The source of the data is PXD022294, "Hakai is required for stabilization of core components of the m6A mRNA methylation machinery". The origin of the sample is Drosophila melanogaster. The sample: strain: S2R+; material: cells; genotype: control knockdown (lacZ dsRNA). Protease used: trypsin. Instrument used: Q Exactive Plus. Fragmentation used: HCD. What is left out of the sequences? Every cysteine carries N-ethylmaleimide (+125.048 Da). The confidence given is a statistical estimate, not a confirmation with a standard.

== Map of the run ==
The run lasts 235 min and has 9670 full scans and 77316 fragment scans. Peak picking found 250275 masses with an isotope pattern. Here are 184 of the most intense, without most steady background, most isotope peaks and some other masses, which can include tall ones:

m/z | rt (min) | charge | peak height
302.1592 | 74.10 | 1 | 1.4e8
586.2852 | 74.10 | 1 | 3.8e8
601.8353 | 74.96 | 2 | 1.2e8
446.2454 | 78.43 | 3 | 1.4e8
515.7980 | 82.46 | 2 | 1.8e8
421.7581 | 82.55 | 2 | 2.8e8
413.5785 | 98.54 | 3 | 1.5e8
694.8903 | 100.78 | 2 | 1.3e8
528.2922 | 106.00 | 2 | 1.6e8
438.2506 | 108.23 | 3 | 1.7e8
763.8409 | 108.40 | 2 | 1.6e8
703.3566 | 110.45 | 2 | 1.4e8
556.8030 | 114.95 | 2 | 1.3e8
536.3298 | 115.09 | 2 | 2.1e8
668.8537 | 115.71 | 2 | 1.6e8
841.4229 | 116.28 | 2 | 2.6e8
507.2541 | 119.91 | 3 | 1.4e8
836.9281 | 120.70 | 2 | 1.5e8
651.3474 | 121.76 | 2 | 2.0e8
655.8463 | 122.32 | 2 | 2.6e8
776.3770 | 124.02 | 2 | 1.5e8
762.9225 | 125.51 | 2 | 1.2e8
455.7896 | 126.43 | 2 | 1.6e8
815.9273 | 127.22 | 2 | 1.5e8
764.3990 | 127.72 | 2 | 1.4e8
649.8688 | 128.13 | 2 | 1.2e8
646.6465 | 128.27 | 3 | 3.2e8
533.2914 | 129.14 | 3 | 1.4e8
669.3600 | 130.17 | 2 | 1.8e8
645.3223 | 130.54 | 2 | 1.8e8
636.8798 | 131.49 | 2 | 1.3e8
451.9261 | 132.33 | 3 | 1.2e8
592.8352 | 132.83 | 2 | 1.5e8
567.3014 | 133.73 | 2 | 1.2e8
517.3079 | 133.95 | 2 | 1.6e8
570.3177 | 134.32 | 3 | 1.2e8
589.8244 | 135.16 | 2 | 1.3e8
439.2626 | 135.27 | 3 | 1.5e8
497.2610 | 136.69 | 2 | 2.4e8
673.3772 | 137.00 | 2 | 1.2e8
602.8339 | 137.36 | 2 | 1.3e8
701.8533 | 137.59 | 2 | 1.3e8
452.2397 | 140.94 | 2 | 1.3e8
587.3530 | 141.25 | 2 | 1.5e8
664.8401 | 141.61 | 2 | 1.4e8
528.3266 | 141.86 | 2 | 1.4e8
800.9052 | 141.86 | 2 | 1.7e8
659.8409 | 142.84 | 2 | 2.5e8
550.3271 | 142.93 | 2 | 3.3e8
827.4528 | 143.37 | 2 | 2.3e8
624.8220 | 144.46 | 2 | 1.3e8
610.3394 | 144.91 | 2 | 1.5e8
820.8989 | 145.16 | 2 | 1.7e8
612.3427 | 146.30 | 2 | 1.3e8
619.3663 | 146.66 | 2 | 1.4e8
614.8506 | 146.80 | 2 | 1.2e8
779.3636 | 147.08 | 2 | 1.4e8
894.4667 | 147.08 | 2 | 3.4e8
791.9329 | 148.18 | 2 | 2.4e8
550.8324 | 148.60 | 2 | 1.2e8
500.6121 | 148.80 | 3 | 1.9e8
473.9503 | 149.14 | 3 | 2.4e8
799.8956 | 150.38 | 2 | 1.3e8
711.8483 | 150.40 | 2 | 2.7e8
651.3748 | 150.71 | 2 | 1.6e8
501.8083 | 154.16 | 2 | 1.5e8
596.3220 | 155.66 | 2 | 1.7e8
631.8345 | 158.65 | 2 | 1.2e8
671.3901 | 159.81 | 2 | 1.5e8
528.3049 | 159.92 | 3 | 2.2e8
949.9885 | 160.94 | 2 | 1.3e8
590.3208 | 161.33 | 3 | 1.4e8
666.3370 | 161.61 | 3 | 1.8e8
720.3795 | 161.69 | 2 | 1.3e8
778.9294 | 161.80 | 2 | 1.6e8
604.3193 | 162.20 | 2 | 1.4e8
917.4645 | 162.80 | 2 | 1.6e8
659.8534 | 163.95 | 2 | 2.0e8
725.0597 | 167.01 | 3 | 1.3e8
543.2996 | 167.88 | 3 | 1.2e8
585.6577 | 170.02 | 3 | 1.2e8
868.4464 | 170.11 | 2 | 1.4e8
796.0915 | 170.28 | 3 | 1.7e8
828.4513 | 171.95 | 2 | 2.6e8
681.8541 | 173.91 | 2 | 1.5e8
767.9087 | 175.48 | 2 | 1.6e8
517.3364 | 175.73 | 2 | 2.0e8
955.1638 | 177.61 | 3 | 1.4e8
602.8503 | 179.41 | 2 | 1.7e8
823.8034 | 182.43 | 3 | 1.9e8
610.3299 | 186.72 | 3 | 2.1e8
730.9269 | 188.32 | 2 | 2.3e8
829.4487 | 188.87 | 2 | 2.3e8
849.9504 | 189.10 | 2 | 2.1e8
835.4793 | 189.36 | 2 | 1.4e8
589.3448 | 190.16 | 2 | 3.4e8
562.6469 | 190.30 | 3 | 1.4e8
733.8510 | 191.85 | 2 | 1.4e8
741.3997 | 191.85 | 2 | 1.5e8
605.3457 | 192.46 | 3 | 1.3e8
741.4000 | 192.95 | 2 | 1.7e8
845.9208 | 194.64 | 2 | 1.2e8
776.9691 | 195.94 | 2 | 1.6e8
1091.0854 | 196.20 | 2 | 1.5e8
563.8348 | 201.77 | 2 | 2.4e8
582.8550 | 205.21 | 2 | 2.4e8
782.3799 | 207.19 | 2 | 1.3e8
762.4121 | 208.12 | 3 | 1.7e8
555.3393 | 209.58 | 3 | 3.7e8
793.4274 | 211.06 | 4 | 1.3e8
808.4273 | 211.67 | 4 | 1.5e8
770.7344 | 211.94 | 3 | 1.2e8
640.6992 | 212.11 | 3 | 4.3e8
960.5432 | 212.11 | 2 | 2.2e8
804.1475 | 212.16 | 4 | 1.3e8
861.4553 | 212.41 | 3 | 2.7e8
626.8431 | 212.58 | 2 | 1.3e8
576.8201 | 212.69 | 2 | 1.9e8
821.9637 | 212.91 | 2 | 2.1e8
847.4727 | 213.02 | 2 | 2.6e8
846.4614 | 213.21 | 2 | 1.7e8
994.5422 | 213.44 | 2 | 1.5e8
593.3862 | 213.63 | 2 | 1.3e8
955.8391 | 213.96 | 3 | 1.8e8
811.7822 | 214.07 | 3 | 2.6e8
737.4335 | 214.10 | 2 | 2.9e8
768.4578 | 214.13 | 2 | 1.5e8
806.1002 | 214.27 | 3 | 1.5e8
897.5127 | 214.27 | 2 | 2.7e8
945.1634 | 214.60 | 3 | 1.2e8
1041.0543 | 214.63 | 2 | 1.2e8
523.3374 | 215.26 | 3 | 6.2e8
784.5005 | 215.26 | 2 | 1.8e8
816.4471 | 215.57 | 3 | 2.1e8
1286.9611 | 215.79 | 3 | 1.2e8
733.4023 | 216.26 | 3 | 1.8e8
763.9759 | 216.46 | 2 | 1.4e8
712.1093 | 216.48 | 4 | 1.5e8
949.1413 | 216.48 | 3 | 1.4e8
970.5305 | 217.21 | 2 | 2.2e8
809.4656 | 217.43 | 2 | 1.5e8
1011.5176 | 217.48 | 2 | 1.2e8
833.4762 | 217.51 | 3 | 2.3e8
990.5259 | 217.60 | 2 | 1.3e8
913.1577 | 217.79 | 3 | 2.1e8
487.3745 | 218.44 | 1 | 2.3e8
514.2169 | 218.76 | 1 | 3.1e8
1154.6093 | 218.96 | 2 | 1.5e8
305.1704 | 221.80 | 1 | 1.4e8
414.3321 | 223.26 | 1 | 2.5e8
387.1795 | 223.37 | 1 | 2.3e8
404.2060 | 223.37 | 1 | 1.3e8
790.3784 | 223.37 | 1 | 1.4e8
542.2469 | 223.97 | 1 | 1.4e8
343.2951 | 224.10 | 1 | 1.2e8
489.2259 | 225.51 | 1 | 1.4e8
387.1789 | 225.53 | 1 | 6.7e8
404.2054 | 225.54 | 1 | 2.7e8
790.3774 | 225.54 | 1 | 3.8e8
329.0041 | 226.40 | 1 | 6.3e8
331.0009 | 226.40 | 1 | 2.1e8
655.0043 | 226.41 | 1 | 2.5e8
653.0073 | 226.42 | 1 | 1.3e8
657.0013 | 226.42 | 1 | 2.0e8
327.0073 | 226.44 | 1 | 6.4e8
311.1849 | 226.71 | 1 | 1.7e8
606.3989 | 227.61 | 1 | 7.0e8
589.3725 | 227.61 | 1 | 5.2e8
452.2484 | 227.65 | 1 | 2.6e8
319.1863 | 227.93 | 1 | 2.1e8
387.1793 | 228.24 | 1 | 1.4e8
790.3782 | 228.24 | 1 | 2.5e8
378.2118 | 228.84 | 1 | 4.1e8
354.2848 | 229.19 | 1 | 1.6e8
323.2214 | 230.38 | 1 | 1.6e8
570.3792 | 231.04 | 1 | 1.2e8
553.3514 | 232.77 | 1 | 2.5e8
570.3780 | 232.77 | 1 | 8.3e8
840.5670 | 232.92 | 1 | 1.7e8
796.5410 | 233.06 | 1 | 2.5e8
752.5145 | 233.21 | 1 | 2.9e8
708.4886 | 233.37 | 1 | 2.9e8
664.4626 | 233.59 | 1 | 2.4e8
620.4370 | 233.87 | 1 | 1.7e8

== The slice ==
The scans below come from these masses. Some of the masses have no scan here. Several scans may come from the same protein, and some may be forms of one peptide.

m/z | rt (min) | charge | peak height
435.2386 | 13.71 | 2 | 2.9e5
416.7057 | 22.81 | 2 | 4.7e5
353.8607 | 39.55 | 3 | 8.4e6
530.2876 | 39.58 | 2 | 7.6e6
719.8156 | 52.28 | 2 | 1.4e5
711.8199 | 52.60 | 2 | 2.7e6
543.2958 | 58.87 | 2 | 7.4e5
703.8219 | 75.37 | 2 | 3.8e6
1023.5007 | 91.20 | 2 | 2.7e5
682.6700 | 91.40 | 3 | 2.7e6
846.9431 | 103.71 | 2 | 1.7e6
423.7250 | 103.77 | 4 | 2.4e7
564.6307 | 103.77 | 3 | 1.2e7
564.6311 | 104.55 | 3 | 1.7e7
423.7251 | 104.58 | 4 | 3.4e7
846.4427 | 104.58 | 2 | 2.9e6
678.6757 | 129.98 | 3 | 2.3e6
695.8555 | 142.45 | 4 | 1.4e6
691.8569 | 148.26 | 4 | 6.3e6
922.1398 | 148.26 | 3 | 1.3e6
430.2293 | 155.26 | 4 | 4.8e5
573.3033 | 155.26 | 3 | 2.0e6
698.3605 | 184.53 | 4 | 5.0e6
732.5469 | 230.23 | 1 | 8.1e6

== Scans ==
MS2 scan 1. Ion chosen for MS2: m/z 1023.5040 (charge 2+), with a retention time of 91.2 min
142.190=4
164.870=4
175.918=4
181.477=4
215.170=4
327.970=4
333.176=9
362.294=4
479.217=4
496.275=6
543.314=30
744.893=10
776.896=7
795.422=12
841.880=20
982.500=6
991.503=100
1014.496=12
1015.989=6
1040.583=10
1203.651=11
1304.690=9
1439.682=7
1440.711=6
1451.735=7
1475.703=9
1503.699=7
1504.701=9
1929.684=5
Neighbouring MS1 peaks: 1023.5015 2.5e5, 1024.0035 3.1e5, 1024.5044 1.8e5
Assigned peaks:
- y3+, 333.18
- y5+, 543.31
- y10+, 1040.58
- y11+, 1203.65
- y12+, 1304.69
- y13+, 1451.74
- y14++, 776.90
- b14+, 1503.70
- y14-CH4SO++, 744.89
- a14+, 1475.70
- parent-CH4SO++, 991.50
- parent-H2O++, 1014.50
- b14+ isotope, 1504.70
Leading candidate: GAYTTTM(+15.99)TYGGQRVPLGEK
Conf.: highly likely
Source protein: Filamin-A (cher, Q9VEN1)

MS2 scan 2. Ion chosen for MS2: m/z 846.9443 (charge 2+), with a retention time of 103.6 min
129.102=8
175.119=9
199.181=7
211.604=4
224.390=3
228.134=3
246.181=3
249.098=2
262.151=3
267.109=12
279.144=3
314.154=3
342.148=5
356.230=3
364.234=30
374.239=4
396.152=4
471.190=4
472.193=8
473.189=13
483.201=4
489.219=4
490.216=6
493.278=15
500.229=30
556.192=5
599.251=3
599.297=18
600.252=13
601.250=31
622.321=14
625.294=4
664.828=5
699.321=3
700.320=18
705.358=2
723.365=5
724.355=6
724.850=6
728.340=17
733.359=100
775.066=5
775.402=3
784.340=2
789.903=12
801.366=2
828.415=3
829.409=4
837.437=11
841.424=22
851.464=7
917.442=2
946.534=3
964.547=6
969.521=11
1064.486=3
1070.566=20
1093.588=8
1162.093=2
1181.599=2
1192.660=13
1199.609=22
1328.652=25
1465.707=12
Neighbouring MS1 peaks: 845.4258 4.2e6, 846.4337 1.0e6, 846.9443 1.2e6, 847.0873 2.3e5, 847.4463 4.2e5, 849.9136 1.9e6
Assigned peaks:
- y1+, 175.12
- y3+, 500.23
- y4+, 599.30
- y5+, 728.34
- y6+, 841.42
- y7+, 969.52
- y8+, 1070.57
- y9+, 1199.61
- y10+, 1328.65
- y10++, 664.83
- y11+, 1465.71
- y11++, 733.36
- y12++, 789.90
- b3+, 364.23
- b4+, 493.28
- b5+, 622.32
- b6+, 723.37
- b7+, 851.46
- b8+, 964.55
- b9+, 1093.59
- b10+, 1192.66
- y3-NH3+, 483.20
- y9-H2O+, 1181.60
- y11-H2O++, 724.36
- y11-NH3++, 724.85
- b6-H2O+, 705.36
- b8-H2O+, 946.53
- a2+, 199.18
- parent-H2O++, 837.44
- int(HE-H2O), 249.10
- int(HE), 267.11
- int(HEE), 396.15
Leading candidate: IIHEETKIEVPCR at M+1
Conf.: almost certain
Source protein: Filamin-A (cher, Q9VEN1)

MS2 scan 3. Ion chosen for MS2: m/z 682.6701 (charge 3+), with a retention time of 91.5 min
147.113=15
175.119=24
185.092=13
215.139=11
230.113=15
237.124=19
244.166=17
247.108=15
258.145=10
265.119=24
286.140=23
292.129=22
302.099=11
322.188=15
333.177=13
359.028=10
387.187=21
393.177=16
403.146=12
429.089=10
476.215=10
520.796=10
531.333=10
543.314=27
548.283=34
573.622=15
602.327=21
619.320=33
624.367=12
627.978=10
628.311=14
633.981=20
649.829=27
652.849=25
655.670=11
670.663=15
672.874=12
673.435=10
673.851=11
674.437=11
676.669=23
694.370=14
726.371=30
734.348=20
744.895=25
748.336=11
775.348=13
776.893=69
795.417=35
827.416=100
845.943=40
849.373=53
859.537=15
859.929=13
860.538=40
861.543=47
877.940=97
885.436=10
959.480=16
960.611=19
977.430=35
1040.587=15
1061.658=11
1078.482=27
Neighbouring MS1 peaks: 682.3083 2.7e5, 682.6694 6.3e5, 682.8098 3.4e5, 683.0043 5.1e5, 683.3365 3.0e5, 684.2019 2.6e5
The same neutral mass as scan 1, in a different charge state and at about the same time. The peaks in common include that scan's y3+, y5+, y10+ and y14++.
Assigned peaks:
- y1+, 147.11
- y3+, 333.18
- y5+, 543.31
- y10+, 1040.59
- y10++, 520.80
- y11++, 602.33
- y12++, 652.85
- y13++, 726.37
- y14++, 776.89
- y15++, 827.42
- y16++, 877.94
- y17++, 959.48
- b3+, 292.13
- b4+, 393.18
- y2-H2O+, 258.15
- y6-H2O+, 624.37
- y13-CH4SO++, 694.37
- y14-CH4SO++, 744.90
- y15-CH4SO++, 795.42
- y16-CH4SO++, 845.94
- b5-H2O+, 476.22
- parent-H2O+++, 676.67
Leading candidate: GAYTTTM(+15.99)TYGGQRVPLGEK
Conf.: almost certain
Source protein: Filamin-A (cher, Q9VEN1)

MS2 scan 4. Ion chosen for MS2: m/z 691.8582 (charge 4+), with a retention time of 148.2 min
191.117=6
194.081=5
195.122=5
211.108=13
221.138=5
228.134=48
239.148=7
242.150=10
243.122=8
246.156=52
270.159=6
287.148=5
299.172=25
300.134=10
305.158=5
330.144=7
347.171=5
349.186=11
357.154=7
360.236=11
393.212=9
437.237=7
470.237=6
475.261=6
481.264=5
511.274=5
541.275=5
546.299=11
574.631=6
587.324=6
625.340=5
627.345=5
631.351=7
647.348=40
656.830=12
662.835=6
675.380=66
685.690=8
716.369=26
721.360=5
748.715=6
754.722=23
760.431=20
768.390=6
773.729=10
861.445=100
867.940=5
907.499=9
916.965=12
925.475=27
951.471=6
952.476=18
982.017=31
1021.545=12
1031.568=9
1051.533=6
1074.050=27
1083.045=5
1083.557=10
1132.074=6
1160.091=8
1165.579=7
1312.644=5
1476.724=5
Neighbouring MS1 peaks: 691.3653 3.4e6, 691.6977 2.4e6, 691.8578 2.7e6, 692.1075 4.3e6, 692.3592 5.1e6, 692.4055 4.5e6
Assigned peaks:
- y2+, 246.16
- y6+, 721.36
- y12+, 1312.64
- y16++, 861.45
- y16+++, 574.63
- y17++, 925.48
- y18++, 982.02
- y19++, 1083.05
- y20+++, 754.72
- y21++, 1160.09
- y21+++, 773.73
- b2+, 228.13
- b3+, 299.17
- y17-NH3++, 916.97
- y19-H2O++, 1074.05
- b2-NH3+, 211.11
- int(LQ), 242.15
- int(PW(+15.99)), 300.13
- int(QAF), 347.17
- int(GPW(+15.99)), 357.15
- int(GPW(+15.99)L), 470.24
- int(PW(+15.99)LQ), 541.28
Leading candidate: VQAFGPW(+15.99)LQPGVRPNAATHFNVDAR
Conf.: highly likely
Source protein: Filamin-A (cher, Q9VEN1)

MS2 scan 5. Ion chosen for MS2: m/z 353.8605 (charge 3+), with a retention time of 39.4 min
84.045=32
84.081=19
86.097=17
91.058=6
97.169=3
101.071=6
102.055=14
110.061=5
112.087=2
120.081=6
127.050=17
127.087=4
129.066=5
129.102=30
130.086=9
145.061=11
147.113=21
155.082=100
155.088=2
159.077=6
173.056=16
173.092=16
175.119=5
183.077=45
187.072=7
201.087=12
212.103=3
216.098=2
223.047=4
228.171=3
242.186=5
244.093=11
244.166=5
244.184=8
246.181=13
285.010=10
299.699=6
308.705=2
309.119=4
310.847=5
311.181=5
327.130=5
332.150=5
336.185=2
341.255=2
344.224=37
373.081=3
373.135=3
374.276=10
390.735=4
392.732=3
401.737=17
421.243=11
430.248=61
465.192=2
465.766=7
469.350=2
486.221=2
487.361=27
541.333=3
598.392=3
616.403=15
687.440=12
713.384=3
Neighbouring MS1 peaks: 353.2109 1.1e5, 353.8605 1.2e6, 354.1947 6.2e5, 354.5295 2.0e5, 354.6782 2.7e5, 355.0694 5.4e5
Assigned peaks:
- y1+, 147.11
- y2+, 246.18
- y3+, 374.28
- y4+, 487.36
- y4++, 244.18
- y5+, 616.40
- y5++, 308.71
- y6+, 687.44
- y6++, 344.22
- y7++, 401.74
- y8++, 430.25
- y9++, 465.77
- y9+++, 310.85
- b2+, 201.09
- b4+, 373.14
- y1-H2O+, 129.10
- y1-NH3+, 130.09
- y2-H2O+, 228.17
- y4-H2O+, 469.35
- y5-H2O+, 598.39
- y5-H2O++, 299.70
- y7-H2O++, 392.73
- y8-H2O++, 421.24
- b2-H2O+, 183.08
- a1+, 102.06
- a2+, 173.09
- int(AG-CO), 101.07
- int(AG), 129.07
- int(GD-CO), 145.06
- int(DA-CO), 159.08
- int(GD), 173.06
- int(DA), 187.07
- int(LK), 242.19
- int(AGD), 244.09
- int(LKV), 341.26
- imm(E-H2O), 84.05
- imm(K-NH3), 84.08
- imm(L/I), 86.10
- y9+++ isotope, 311.18
Leading candidate: EAGDAELKVK
Conf.: almost certain
Source protein: Filamin-A (cher, Q9VEN1)

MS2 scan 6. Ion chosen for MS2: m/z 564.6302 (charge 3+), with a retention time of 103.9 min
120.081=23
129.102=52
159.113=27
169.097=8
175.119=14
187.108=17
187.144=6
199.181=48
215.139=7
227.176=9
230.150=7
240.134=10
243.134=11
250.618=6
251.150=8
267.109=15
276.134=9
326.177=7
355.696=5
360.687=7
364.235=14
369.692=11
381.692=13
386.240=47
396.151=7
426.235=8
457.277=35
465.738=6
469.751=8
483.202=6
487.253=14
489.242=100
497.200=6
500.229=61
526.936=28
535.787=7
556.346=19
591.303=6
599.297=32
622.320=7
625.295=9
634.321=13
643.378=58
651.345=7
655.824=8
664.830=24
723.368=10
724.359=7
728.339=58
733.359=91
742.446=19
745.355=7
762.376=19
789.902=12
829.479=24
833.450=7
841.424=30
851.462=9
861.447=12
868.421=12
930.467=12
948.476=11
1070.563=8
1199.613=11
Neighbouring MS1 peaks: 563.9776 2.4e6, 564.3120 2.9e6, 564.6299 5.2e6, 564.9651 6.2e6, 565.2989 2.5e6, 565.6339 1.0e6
Assigned peaks:
- y1+, 175.12
- y3+, 500.23
- y3++, 250.62
- y4+, 599.30
- y5+, 728.34
- y6+, 841.42
- y8+, 1070.56
- y8++, 535.79
- y9+, 1199.61
- y10++, 664.83
- y11++, 733.36
- y11+++, 489.24
- y12++, 789.90
- y12+++, 526.94
- b2+, 227.18
- b3+, 364.24
- b5+, 622.32
- b6+, 723.37
- b7+, 851.46
- b7++, 426.24
- y3-NH3+, 483.20
- y9-H2O++, 591.30
- y10-H2O++, 655.82
- y11-H2O++, 724.36
- b7-H2O+, 833.45
- a2+, 199.18
- int(IE-CO), 215.14
- int(TK), 230.15
- int(IE), 243.13
- int(IH), 251.15
- int(HE), 267.11
- int(HEE), 396.15
- int(HEET), 497.20
Leading candidate: IIHEETKIEVPCR
Conf.: almost certain
Source protein: Filamin-A (cher, Q9VEN1)

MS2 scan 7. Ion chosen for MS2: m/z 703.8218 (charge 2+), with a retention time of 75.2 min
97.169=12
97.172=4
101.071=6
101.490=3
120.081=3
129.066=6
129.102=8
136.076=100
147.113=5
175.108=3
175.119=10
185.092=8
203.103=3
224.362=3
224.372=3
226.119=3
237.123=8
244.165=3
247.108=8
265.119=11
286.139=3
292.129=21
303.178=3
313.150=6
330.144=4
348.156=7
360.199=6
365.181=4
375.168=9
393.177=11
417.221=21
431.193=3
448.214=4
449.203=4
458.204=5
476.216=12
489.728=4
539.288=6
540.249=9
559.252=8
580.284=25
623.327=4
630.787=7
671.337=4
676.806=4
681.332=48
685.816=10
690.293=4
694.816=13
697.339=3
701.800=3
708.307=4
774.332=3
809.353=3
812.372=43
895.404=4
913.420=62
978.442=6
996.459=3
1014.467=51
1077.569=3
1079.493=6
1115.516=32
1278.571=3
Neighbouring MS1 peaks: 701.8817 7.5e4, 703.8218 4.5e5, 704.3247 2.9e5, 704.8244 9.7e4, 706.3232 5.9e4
Assigned peaks:
- y1+, 175.12
- y2+, 303.18
- y3+, 360.20
- y4+, 417.22
- y5+, 580.28
- y6+, 681.33
- y7+, 812.37
- y8+, 913.42
- y9+, 1014.47
- y10+, 1115.52
- y11+, 1278.57
- b2+, 129.07
- b3+, 292.13
- b4+, 393.18
- y8-H2O+, 895.40
- y9-H2O+, 996.46
- y11-H2O++, 630.79
- b4-H2O+, 375.17
- b5-H2O+, 476.22
- b7-H2O+, 708.31
- b8-H2O+, 809.35
- a2+, 101.07
- a4+, 365.18
- parent-H2O++, 694.82
- int(TT-CO), 175.11
- int(TT-H2O), 185.09
- int(TT), 203.10
- int(YT-CO), 237.12
- int(YT-H2O), 247.11
- int(YT), 265.12
- imm(Y), 136.08
Leading candidate: GAYTTTMTYGGQR
Conf.: almost certain
Source protein: Filamin-A (cher, Q9VEN1)

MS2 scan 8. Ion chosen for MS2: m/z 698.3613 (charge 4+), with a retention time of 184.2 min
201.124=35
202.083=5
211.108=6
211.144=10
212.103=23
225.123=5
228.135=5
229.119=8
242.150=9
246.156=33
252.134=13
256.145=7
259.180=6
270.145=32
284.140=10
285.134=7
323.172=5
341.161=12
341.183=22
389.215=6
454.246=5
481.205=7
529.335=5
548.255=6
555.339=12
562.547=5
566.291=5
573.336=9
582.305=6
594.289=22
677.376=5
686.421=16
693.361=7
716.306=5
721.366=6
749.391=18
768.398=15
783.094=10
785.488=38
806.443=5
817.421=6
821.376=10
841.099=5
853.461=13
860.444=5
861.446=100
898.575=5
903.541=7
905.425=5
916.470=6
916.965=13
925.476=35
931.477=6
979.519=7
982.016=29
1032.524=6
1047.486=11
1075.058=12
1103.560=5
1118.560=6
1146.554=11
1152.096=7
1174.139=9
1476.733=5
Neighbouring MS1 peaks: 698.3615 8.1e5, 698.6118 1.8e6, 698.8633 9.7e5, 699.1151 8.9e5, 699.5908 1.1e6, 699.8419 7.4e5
Assigned peaks:
- y2+, 246.16
- y6+, 721.37
- y16++, 861.45
- y17++, 925.48
- y18++, 982.02
- y19++, 1075.06
- y20+++, 749.39
- y21++, 1152.10
- y21+++, 768.40
- y22+++, 817.42
- y23+++, 841.10
- b2+, 270.15
- b3+, 341.18
- y17-NH3++, 916.97
- b2-H2O+, 252.13
- b3-H2O+, 323.17
- a2+, 242.15
- int(PN), 212.10
- int(PW-CO), 256.15
- int(PW), 284.14
- int(HF), 285.13
- int(GPW), 341.16
- int(GPWL), 454.25
Leading candidate: (+42.01)-VQAFGPWLQPGVRPNAATHFNVDAR
Conf.: less likely
Source protein: Filamin-A (cher, Q9VEN1), if the peptide is right

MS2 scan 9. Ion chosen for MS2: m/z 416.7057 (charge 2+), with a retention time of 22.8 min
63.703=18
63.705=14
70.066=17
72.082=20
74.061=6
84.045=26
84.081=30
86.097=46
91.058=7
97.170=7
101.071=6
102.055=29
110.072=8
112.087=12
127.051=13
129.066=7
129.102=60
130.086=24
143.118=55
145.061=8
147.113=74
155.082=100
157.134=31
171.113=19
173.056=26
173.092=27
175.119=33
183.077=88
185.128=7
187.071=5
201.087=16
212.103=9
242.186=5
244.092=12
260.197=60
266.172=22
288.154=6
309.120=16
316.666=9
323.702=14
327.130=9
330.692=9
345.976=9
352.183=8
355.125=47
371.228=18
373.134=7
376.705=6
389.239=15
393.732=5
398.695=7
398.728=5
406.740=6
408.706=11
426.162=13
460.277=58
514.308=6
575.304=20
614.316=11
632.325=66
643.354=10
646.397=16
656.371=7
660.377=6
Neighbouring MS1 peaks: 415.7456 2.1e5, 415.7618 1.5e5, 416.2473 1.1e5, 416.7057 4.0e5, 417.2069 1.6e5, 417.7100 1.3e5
Against scan 5, the neutral mass is about 227.16 Da lighter. Shared peaks include scan 5's b2+, b4+ and y1+. Shifted by that mass, divided by the ion's charge: scan 5's y4+ to 260.20 (y2+ here), y5+ to 389.24 (y3+ here), y6+ to 460.28 (y4+ here), y7++ to 288.15 (y5++ here), y8++ to 316.67 (y6++ here).
Assigned peaks:
- y1+, 147.11
- y2+, 260.20
- y3+, 389.24
- y4+, 460.28
- y5+, 575.30
- y5++, 288.15
- y6+, 632.33
- y6++, 316.67
- y7++, 352.18
- b2+, 201.09
- b4+, 373.13
- y1-H2O+, 129.10
- y1-NH3+, 130.09
- y2-H2O+, 242.19
- y3-H2O+, 371.23
- y6-H2O+, 614.32
- b2-H2O+, 183.08
- b4-H2O+, 355.13
- b5-H2O+, 426.16
- a1+, 102.06
- a2+, 173.09
- int(AG-CO), 101.07
- int(AG), 129.07
- int(GD-CO), 145.06
- int(GD), 173.06
- int(DA), 187.07
- int(AGD), 244.09
- imm(E-H2O), 84.05
- imm(K-NH3), 84.08
- imm(L/I), 86.10
Leading candidate: EAGDAELK
Conf.: almost certain
Source protein: Filamin-A (cher, Q9VEN1)

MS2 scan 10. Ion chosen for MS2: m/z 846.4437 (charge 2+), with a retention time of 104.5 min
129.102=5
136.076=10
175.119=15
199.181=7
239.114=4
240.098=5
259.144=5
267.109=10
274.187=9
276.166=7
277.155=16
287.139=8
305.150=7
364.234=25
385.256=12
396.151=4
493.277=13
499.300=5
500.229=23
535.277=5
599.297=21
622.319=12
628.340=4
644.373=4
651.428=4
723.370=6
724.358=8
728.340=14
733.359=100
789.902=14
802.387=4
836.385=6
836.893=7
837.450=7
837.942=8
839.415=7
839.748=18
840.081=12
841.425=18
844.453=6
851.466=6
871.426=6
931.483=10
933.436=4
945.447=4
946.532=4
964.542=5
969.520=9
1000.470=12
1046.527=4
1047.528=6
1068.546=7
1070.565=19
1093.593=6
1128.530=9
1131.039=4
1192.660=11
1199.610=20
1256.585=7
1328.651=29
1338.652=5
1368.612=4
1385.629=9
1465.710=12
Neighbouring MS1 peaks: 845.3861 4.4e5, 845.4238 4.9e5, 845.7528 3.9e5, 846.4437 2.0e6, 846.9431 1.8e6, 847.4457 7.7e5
The same neutral mass as scan 6, in a different charge state. Recurring here: scan 6's y3+, y4+, y5+, y6+, y8+, y9+, y11++ and y12++.
Assigned peaks:
- y1+, 175.12
- y3+, 500.23
- y4+, 599.30
- y5+, 728.34
- y6+, 841.43
- y7+, 969.52
- y8+, 1070.57
- y9+, 1199.61
- y10+, 1328.65
- y11+, 1465.71
- y11++, 733.36
- y12++, 789.90
- b3+, 364.23
- b4+, 493.28
- b5+, 622.32
- b6+, 723.37
- b7+, 851.47
- b8+, 964.54
- b9+, 1093.59
- b10+, 1192.66
- y11-H2O++, 724.36
- b8-H2O+, 946.53
- a2+, 199.18
- int(HE-CO), 239.11
- int(HE), 267.11
- int(HEE), 396.15
Leading candidate: IIHEETKIEVPCR
Conf.: almost certain
Source protein: Filamin-A (cher, Q9VEN1)

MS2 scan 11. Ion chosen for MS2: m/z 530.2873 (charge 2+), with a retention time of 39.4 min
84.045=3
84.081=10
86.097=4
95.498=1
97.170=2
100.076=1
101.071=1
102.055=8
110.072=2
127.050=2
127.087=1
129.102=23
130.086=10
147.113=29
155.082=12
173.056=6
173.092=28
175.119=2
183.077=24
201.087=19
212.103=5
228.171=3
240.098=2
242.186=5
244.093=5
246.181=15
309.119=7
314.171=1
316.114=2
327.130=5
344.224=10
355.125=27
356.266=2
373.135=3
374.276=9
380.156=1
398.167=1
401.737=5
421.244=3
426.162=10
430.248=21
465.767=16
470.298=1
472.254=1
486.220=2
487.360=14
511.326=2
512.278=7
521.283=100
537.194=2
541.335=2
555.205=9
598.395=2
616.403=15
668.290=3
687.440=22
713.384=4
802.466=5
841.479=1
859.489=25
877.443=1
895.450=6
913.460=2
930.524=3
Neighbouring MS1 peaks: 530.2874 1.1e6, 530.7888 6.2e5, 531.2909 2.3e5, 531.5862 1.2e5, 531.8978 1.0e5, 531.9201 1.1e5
Same neutral mass as scan 5, in a different charge state and at about the same time. The peaks in common include that scan's y3+, y4+, y5+, y6+, y6++, y7++, y8++ and y9++.
Assigned peaks:
- y1+, 147.11
- y2+, 246.18
- y3+, 374.28
- y4+, 487.36
- y5+, 616.40
- y6+, 687.44
- y6++, 344.22
- y7+, 802.47
- y7++, 401.74
- y8+, 859.49
- y8++, 430.25
- y9+, 930.52
- y9++, 465.77
- b2+, 201.09
- b4+, 373.14
- b9+, 913.46
- y1-H2O+, 129.10
- y1-NH3+, 130.09
- y2-H2O+, 228.17
- y3-H2O+, 356.27
- y5-H2O+, 598.40
- y8-H2O+, 841.48
- y8-H2O++, 421.24
- b2-H2O+, 183.08
- b3-H2O+, 240.10
- b4-H2O+, 355.13
- b5-H2O+, 426.16
- b6-H2O+, 555.21
- b7-H2O+, 668.29
- b9-H2O+, 895.45
- a1+, 102.06
- a2+, 173.09
- parent-H2O++, 521.28
- int(GD), 173.06
- int(LK), 242.19
- int(AGD), 244.09
- int(AEL), 314.17
- int(DAE), 316.11
- int(ELKV), 470.30
- imm(E-H2O), 84.05
- imm(K-NH3), 84.08
- imm(L/I), 86.10
Leading candidate: EAGDAELKVK
Conf.: almost certain
Source protein: Filamin-A (cher, Q9VEN1)

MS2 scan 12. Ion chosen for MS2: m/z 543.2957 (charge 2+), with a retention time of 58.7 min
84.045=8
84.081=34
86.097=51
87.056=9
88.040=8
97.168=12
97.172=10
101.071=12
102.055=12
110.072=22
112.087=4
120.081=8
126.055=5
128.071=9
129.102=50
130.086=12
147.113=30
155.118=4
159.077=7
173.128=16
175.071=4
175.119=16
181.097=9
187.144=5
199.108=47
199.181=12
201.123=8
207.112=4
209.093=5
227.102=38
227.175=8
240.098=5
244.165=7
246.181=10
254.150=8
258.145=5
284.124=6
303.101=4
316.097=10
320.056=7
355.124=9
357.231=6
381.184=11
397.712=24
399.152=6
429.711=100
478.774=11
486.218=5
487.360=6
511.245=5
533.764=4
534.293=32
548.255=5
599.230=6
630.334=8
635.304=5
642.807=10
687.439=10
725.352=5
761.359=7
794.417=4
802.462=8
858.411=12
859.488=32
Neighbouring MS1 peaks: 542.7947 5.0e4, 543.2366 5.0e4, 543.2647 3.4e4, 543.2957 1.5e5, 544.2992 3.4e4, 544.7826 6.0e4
Relative to scan 11, the neutral mass is about 26.02 Da heavier. Shared peaks include that scan's y1+, y2+, y4+, y6+, y7+ and y8+. Shifted by that mass: scan 11's b2+ to 227.10, b4+ to 399.15.
Assigned peaks:
- y1+, 147.11
- y2+, 246.18
- y4+, 487.36
- y6+, 687.44
- y7+, 802.46
- y8+, 859.49
- b2+, 227.10
- b3+, 284.12
- b4+, 399.15
- b6+, 599.23
- y1-H2O+, 129.10
- y1-NH3+, 130.09
- b2-H2O+, 209.09
- a1+, 128.07
- a2+, 199.11
- parent-H2O++, 534.29
- imm(E-H2O), 84.05
- imm(K-NH3), 84.08
- imm(L/I), 86.10
- imm(D), 88.04
- imm(E), 102.06
Leading candidate: (+26.02)-EAGDAELKVK
Conf.: about even
Source protein: Filamin-A (cher, Q9VEN1), if the peptide is right

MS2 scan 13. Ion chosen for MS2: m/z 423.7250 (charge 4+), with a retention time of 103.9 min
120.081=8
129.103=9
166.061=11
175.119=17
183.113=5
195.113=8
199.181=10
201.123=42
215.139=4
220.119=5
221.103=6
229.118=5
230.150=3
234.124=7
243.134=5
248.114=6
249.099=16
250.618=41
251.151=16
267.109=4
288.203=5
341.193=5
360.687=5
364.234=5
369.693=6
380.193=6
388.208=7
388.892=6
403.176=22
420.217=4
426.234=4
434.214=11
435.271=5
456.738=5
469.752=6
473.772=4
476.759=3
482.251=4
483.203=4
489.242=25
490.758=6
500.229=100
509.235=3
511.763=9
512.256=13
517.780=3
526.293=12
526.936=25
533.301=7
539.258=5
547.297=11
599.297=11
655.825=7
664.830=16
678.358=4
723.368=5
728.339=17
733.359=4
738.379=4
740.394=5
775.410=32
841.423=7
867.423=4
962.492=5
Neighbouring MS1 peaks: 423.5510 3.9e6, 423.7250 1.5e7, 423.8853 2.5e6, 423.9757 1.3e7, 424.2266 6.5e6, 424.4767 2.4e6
Same neutral mass as scan 10, in a different charge state. Recurring here: scan 10's b3+, b6+, y1+, y3+, y4+, y5+, y6+ and y11++.
Assigned peaks:
- y1+, 175.12
- y2+, 403.18
- y3+, 500.23
- y3++, 250.62
- y4+, 599.30
- y5+, 728.34
- y6+, 841.42
- y10++, 664.83
- y11++, 733.36
- y11+++, 489.24
- y12+++, 526.94
- b3+, 364.23
- b6+, 723.37
- b7++, 426.23
- b9++, 547.30
- y3-NH3+, 483.20
- y10-H2O++, 655.83
- b8-H2O++, 473.77
- a2+, 199.18
- int(EV-CO), 201.12
- int(IE-CO), 215.14
- int(EV), 229.12
- int(TK), 230.15
- int(IE), 243.13
- int(HE-H2O), 249.10
- int(IH), 251.15
- int(HE), 267.11
- int(IHE), 380.19
- int(IHEE), 509.24
Leading candidate: IIHEETKIEVPCR
Conf.: almost certain
Source protein: Filamin-A (cher, Q9VEN1)

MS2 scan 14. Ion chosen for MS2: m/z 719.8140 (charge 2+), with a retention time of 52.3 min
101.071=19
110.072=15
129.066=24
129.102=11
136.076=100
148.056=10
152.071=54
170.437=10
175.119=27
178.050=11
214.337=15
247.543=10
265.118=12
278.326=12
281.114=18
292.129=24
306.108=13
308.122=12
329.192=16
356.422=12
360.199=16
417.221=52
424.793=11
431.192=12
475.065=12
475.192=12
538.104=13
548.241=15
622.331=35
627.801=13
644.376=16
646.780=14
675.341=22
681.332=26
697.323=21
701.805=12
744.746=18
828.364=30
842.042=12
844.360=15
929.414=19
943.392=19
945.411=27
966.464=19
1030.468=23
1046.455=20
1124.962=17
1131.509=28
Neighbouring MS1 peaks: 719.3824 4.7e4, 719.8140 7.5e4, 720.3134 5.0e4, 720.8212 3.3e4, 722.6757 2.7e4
Compared with scan 7, this peptide measures about 31.98 Da heavier. The peaks in common include scan 7's b2+, b3+, y1+, y3+, y4+ and y6+. Moved by the same mass: that scan's y7+ to 844.36, y8+ to 945.41, y9+ to 1046.46.
Assigned peaks:
- y1+, 175.12
- y3+, 360.20
- y4+, 417.22
- y6+, 681.33
- y7+, 844.36
- y8+, 945.41
- y9+, 1046.46
- b2+, 129.07
- b3+, 292.13
- y11-H2O++, 646.78
- a2+, 101.07
- imm(Y), 136.08
Leading candidate: GAYTTTM(+31.99)TYGGQR
Conf.: highly likely
Source protein: Filamin-A (cher, Q9VEN1)

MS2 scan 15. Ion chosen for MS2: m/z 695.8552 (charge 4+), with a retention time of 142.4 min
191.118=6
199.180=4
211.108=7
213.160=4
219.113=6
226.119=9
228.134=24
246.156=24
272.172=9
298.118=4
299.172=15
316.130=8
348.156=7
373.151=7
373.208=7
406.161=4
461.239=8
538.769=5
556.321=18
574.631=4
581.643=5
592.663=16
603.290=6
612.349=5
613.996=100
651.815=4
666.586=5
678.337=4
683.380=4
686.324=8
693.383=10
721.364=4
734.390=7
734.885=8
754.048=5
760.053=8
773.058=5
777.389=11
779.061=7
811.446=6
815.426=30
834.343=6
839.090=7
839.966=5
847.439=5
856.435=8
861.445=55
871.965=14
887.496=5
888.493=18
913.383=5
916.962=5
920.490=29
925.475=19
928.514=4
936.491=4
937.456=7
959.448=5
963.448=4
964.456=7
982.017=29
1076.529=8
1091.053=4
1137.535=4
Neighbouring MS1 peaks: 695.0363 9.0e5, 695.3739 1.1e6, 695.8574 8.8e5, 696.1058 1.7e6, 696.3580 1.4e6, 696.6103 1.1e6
Assigned peaks:
- y2+, 246.16
- y6+, 721.36
- y16++, 861.45
- y16+++, 574.63
- y17++, 925.48
- y18++, 982.02
- y19++, 1091.05
- y20+++, 760.05
- y21+++, 779.06
- b2+, 228.13
- b3+, 299.17
- b13++, 734.89
- y17-NH3++, 916.96
- b2-NH3+, 211.11
- int(GPW(+31.99)), 373.15
Leading candidate: VQAFGPW(+31.99)LQPGVRPNAATHFNVDAR
Conf.: about even
Source protein: Filamin-A (cher, Q9VEN1), if the peptide is right

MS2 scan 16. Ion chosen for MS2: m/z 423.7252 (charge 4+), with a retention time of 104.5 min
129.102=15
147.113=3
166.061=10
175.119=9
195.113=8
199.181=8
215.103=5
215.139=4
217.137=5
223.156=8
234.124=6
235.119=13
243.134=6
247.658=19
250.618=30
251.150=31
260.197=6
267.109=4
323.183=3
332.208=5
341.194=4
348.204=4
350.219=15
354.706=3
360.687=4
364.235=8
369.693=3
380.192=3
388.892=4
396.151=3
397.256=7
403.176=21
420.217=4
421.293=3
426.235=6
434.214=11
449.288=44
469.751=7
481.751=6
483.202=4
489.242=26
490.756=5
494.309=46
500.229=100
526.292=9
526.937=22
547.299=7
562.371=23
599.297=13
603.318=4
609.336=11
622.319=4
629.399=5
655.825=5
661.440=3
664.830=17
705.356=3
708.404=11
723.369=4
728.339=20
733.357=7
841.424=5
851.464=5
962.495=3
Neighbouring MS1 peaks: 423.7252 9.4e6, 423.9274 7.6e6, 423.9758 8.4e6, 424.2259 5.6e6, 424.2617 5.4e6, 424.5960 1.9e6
The same precursor as scan 13. Recurring here: that scan's y3++, y4+, y5+, y6+, y10++, y11++, y11+++ and y12+++.
Assigned peaks:
- y1+, 175.12
- y2+, 403.18
- y3+, 500.23
- y3++, 250.62
- y4+, 599.30
- y5+, 728.34
- y6+, 841.42
- y10++, 664.83
- y11++, 733.36
- y11+++, 489.24
- y12+++, 526.94
- b3+, 364.24
- b5+, 622.32
- b6+, 723.37
- b7+, 851.46
- b7++, 426.24
- b9++, 547.30
- y3-NH3+, 483.20
- y10-H2O++, 655.83
- b6-H2O+, 705.36
- a2+, 199.18
- int(IE-CO), 215.14
- int(IE), 243.13
- int(HE), 267.11
- int(IHE), 380.19
- int(HEE), 396.15
Leading candidate: IIHEETKIEVPCR
Conf.: almost certain
Source protein: Filamin-A (cher, Q9VEN1)
Looks chimeric with: HLVVIVDPHIK, charge 3, m/z 423.93; its peaks: y1+ 147.11, b2+ 251.15, y2+ 260.20, b3+ 350.22, y3+ 397.26, b4+ 449.29, y4+ 494.31, b5+ 562.37, y5+ 609.34, b6+ 661.44, y6+ 708.40

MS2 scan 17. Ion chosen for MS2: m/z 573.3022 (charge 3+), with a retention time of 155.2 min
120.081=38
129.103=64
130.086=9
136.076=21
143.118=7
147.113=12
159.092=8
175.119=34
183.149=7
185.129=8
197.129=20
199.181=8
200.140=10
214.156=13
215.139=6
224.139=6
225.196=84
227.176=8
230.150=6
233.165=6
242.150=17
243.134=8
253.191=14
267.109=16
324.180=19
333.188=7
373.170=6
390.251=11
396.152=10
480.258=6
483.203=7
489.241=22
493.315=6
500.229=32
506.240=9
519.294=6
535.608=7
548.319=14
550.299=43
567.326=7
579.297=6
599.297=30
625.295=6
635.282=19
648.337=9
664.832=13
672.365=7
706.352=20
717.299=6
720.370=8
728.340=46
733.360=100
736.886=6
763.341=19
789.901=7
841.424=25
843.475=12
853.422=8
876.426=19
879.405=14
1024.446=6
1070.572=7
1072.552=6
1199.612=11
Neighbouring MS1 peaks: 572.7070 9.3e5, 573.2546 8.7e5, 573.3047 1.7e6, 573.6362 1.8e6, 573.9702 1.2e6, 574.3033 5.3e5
Relative to scan 10, this peptide measures about 26.01 Da heavier. Shared peaks include scan 10's y3+, y4+, y5+, y6+, y8+, y9+, y11++ and y12++. Moved by the same mass: that scan's b3+ to 390.25, b4+ to 519.29, b5+ to 648.34.
Assigned peaks:
- y1+, 175.12
- y3+, 500.23
- y4+, 599.30
- y5+, 728.34
- y6+, 841.42
- y8+, 1070.57
- y9+, 1199.61
- y10++, 664.83
- y11++, 733.36
- y11+++, 489.24
- y12++, 789.90
- b2+, 253.19
- b3+, 390.25
- b4+, 519.29
- b5+, 648.34
- y3-NH3+, 483.20
- a2+, 225.20
- int(VP), 197.13
- int(IE-CO), 215.14
- int(TK), 230.15
- int(IE), 243.13
- int(HE), 267.11
- int(HEE), 396.15
Leading candidate: (+26.02)-IIHEETKIEVPCR
Conf.: highly likely
Source protein: Filamin-A (cher, Q9VEN1)

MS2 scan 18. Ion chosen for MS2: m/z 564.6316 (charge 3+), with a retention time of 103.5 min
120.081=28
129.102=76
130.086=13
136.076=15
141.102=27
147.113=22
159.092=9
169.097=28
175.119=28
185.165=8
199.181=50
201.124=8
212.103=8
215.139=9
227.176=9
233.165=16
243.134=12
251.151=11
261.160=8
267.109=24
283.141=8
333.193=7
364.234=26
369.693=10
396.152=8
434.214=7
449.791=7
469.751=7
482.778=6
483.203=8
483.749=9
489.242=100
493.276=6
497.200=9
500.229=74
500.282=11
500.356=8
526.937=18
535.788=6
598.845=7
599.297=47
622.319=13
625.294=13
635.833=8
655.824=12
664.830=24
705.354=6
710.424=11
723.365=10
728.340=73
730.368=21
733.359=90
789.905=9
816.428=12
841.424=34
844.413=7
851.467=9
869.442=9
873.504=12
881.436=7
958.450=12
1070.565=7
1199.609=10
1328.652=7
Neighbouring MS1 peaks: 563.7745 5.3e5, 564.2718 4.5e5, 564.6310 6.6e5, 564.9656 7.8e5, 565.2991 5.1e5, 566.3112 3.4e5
The same neutral mass as scan 10, in a different charge state. Shared peaks include scan 10's y4+, y5+, y6+, y8+, y9+, y10+, y11++ and y12++.
Assigned peaks:
- y1+, 175.12
- y3+, 500.23
- y4+, 599.30
- y5+, 728.34
- y6+, 841.42
- y8+, 1070.57
- y8++, 535.79
- y9+, 1199.61
- y10+, 1328.65
- y10++, 664.83
- y11++, 733.36
- y11+++, 489.24
- y12++, 789.91
- y12+++, 526.94
- b2+, 227.18
- b3+, 364.23
- b4+, 493.28
- b5+, 622.32
- b6+, 723.37
- b7+, 851.47
- b8++, 482.78
- y3-NH3+, 483.20
- y10-H2O++, 655.82
- b6-H2O+, 705.35
- a2+, 199.18
- int(IE-CO), 215.14
- int(IE), 243.13
- int(IH), 251.15
- int(HE), 267.11
- int(HEE), 396.15
- int(HEET), 497.20
Leading candidate: IIHEETKIEVPCR
Conf.: almost certain
Source protein: Filamin-A (cher, Q9VEN1)

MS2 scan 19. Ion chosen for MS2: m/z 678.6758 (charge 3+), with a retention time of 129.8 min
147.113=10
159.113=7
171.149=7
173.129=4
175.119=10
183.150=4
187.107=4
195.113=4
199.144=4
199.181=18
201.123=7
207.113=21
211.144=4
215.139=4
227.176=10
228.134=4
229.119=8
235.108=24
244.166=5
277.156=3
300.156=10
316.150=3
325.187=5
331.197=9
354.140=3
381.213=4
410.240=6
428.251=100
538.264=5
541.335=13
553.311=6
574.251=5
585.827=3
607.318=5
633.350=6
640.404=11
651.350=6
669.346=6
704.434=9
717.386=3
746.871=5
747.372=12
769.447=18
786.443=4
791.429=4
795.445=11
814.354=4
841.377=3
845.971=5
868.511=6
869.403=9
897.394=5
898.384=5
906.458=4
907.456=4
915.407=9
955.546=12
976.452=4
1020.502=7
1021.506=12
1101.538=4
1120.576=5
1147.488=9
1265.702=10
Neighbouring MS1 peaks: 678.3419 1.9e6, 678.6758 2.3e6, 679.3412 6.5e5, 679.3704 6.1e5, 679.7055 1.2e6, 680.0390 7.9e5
Assigned peaks:
- y1+, 147.11
- y3+, 331.20
- y4+, 428.25
- y5+, 541.34
- y6+, 640.40
- y7+, 769.45
- y8+, 868.51
- y9+, 955.55
- b2+, 227.18
- b7+, 814.35
- b8+, 915.41
- y4-H2O+, 410.24
- b8-H2O+, 897.39
- b8-NH3+, 898.38
- b10-H2O+, 1147.49
- a2+, 199.18
- int(SV-CO), 159.11
- int(IP-CO), 183.15
- int(SV), 187.11
- int(PP), 195.11
- int(ID-CO), 201.12
- int(IP), 211.14
- int(ID), 229.12
- int(SVE), 316.15
Leading candidate: IIDNEDNTYSVEVIPPSK at M+1
Conf.: almost certain
Source protein: Filamin-A (cher, Q9VEN1)

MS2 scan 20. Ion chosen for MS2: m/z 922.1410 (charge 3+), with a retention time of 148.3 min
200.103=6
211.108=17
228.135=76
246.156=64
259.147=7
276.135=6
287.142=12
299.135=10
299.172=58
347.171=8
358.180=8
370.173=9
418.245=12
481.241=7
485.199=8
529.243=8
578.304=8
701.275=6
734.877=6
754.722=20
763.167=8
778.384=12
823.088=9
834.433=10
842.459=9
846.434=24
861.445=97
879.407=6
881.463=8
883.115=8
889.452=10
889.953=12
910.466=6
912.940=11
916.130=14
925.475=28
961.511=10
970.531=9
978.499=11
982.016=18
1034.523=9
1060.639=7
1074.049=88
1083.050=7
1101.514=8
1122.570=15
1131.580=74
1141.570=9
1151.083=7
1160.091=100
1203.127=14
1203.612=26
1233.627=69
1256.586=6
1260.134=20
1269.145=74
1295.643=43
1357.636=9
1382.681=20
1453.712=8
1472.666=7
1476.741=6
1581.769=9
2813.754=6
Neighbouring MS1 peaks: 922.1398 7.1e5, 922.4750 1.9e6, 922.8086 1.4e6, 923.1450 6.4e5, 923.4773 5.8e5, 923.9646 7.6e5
Assigned peaks:
- y2+, 246.16
- y13++, 734.88
- y16++, 861.45
- y17++, 925.48
- y18++, 982.02
- y19++, 1083.05
- y20++, 1131.58
- y21++, 1160.09
- y22++, 1233.63
- y23++, 1269.15
- y23+++, 846.43
- b2+, 228.14
- b3+, 299.17
- b23++, 1260.13
- b24++, 1295.64
- y19-H2O++, 1074.05
- y21-H2O++, 1151.08
- b2-NH3+, 211.11
- b10-H2O+, 1122.57
- parent-H2O+++, 916.13
- int(QA), 200.10
- int(AFG), 276.14
- int(QAF), 347.17
Leading candidate: VQAFGPW(+15.99)LQPGVRPNAATHFNVDAR
Conf.: about even
Source protein: Filamin-A (cher, Q9VEN1), if the peptide is right

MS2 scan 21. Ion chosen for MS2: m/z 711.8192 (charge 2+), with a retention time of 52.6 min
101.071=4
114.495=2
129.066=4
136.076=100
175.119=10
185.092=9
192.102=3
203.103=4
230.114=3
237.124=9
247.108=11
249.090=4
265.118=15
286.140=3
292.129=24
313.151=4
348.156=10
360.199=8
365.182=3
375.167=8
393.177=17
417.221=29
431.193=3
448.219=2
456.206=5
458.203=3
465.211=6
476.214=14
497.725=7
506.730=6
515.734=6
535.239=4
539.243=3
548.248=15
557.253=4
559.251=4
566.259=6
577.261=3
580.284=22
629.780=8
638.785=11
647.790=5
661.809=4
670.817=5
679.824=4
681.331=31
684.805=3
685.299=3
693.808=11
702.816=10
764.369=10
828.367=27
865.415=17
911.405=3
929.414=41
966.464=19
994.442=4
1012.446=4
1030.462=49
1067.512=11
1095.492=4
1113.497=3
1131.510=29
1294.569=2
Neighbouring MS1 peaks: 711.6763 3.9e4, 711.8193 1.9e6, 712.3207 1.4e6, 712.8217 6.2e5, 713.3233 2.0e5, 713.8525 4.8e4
Against scan 7, the neutral mass is about 15.99 Da heavier. The peaks in common include that scan's b2+, b3+, b4+, y1+, y3+, y4+, y5+ and y6+. Moved by the same mass: scan 7's y7+ to 828.37, y8+ to 929.41, y9+ to 1030.46, y10+ to 1131.51, y11+ to 1294.57.
Assigned peaks:
- y1+, 175.12
- y3+, 360.20
- y4+, 417.22
- y5+, 580.28
- y6+, 681.33
- y7+, 828.37
- y8+, 929.41
- y8++, 465.21
- y9+, 1030.46
- y9++, 515.73
- y10+, 1131.51
- y10++, 566.26
- y11+, 1294.57
- y11++, 647.79
- b2+, 129.07
- b3+, 292.13
- b4+, 393.18
- y7-CH4SO+, 764.37
- y8-CH4SO+, 865.42
- y8-H2O+, 911.41
- y8-H2O++, 456.21
- y9-CH4SO+, 966.46
- y9-H2O+, 1012.45
- y9-H2O++, 506.73
- y10-CH4SO+, 1067.51
- y10-H2O+, 1113.50
- y10-H2O++, 557.25
- y11-H2O++, 638.79
- b4-H2O+, 375.17
- b5-H2O+, 476.21
- b6-H2O+, 577.26
- a2+, 101.07
- a4+, 365.18
- parent-CH4SO++, 679.82
- parent-H2O++, 702.82
- int(TT-H2O), 185.09
- int(TT), 203.10
- int(YT-CO), 237.12
- int(YT-H2O), 247.11
- int(TM(+15.99)), 249.09
- int(YT), 265.12
- imm(Y), 136.08
Leading candidate: GAYTTTM(+15.99)TYGGQR
Conf.: almost certain
Source protein: Filamin-A (cher, Q9VEN1)

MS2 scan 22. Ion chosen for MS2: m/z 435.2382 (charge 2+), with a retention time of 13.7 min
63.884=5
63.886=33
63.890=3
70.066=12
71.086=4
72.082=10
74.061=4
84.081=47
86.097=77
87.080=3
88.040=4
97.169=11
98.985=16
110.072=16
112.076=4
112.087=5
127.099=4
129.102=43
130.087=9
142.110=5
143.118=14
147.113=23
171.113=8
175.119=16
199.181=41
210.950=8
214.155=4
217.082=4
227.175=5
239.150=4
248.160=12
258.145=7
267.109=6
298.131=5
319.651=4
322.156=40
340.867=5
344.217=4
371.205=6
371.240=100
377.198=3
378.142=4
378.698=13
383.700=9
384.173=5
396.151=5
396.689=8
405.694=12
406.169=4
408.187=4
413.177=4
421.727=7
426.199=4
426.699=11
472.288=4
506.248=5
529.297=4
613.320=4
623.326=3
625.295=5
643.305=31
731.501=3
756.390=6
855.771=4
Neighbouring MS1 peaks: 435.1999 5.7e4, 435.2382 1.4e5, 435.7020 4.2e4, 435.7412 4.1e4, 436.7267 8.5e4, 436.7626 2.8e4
Against scan 6, the neutral mass is about 822.41 Da lighter. Recurring here: that scan's b2+. Shifted by that mass, divided by the ion's charge: that scan's y8+ to 248.16 (y2+ here), y11++ to 322.16 (y5++ here), y12++ to 378.70 (y6++ here).
Assigned peaks:
- y1+, 147.11
- y2+, 248.16
- y4+, 506.25
- y5+, 643.31
- y5++, 322.16
- y6+, 756.39
- y6++, 378.70
- b2+, 227.18
- y1-H2O+, 129.10
- y1-NH3+, 130.09
- y5-H2O+, 625.30
- a2+, 199.18
- int(HEE-H2O), 378.14
- int(HEE), 396.15
- imm(T), 74.06
- imm(K-NH3), 84.08
- imm(L/I), 86.10
- imm(H), 110.07
Leading candidate: IIHEETK
Conf.: almost certain
Source protein: Filamin-A (cher, Q9VEN1)

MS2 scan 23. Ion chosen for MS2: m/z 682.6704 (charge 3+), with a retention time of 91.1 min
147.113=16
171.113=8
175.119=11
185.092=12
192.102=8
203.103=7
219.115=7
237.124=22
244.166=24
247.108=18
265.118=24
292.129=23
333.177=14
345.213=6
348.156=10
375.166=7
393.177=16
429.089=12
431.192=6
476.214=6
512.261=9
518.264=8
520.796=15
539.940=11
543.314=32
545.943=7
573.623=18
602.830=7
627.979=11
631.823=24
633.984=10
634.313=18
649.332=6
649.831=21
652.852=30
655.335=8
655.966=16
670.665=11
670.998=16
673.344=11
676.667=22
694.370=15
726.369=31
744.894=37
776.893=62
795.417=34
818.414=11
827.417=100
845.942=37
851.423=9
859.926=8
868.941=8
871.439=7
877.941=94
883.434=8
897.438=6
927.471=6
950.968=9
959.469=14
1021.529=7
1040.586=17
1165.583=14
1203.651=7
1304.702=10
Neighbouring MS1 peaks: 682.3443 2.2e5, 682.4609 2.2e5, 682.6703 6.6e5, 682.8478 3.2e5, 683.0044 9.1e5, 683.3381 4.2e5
Same precursor as scan 3 and at about the same time. Shared peaks include that scan's y10+, y10++, y12++, y13++, y14++, y15++, y16++ and y17++.
Assigned peaks:
- y1+, 147.11
- y3+, 333.18
- y5+, 543.31
- y10+, 1040.59
- y10++, 520.80
- y11+, 1203.65
- y12+, 1304.70
- y12++, 652.85
- y13++, 726.37
- y14++, 776.89
- y15++, 827.42
- y16++, 877.94
- y17++, 959.47
- b3+, 292.13
- b4+, 393.18
- y13-CH4SO++, 694.37
- y14-CH4SO++, 744.89
- y15-CH4SO++, 795.42
- y15-H2O++, 818.41
- y16-CH4SO++, 845.94
- y16-H2O++, 868.94
- y17-CH4SO++, 927.47
- y17-NH3++, 950.97
- b4-H2O+, 375.17
- b5-H2O+, 476.21
- parent-H2O+++, 676.67
- int(LG), 171.11
- int(TT-H2O), 185.09
- int(TT), 203.10
- int(YT-CO), 237.12
- int(YT-H2O), 247.11
- int(YT), 265.12
Leading candidate: GAYTTTM(+15.99)TYGGQRVPLGEK
Conf.: almost certain
Source protein: Filamin-A (cher, Q9VEN1)

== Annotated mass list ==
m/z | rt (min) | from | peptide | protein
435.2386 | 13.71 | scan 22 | IIHEETK | cher
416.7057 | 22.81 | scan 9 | EAGDAELK | cher
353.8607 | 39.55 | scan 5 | EAGDAELKVK | cher
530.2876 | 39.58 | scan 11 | EAGDAELKVK | cher
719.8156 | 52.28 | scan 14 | GAYTTTM(+31.99)TYGGQR | cher
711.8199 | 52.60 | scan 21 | GAYTTTM(+15.99)TYGGQR | cher
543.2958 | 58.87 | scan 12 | (+26.02)-EAGDAELKVK (uncertain) | cher, if the peptide is right
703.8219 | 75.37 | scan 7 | GAYTTTMTYGGQR | cher
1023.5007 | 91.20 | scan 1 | GAYTTTM(+15.99)TYGGQRVPLGEK | cher
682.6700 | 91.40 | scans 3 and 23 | GAYTTTM(+15.99)TYGGQRVPLGEK | cher
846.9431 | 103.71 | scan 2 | IIHEETKIEVPCR at M+1 | cher
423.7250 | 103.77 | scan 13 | IIHEETKIEVPCR | cher
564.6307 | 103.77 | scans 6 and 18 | IIHEETKIEVPCR | cher
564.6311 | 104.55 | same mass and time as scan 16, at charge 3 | IIHEETKIEVPCR | cher
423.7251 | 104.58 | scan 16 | IIHEETKIEVPCR | cher
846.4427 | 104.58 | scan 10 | IIHEETKIEVPCR | cher
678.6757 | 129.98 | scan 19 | IIDNEDNTYSVEVIPPSK at M+1 | cher
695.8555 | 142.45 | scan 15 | VQAFGPW(+31.99)LQPGVRPNAATHFNVDAR (only a guess) | cher, if the peptide is right
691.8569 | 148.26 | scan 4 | VQAFGPW(+15.99)LQPGVRPNAATHFNVDAR | cher
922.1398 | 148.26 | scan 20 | VQAFGPW(+15.99)LQPGVRPNAATHFNVDAR (only a guess) | cher, if the peptide is right
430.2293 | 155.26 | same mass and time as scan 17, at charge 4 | (+26.02)-IIHEETKIEVPCR | cher
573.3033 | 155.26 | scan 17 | (+26.02)-IIHEETKIEVPCR | cher
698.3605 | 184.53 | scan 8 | (+42.01)-VQAFGPWLQPGVRPNAATHFNVDAR (only a guess) | cher, if the peptide is right
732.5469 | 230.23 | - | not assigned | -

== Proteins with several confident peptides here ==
- Scans 1, 2, 3, 4, 5, 6, 7, 9, 10, 11, 13, 14, 16, 17, 18, 19, 21, 22 and 23: 8 peptides of Filamin-A (cher, Q9VEN1). These scans cover residues 743-827 of its 2210 residues. Scans 8, 12, 15 and 20 may belong here too.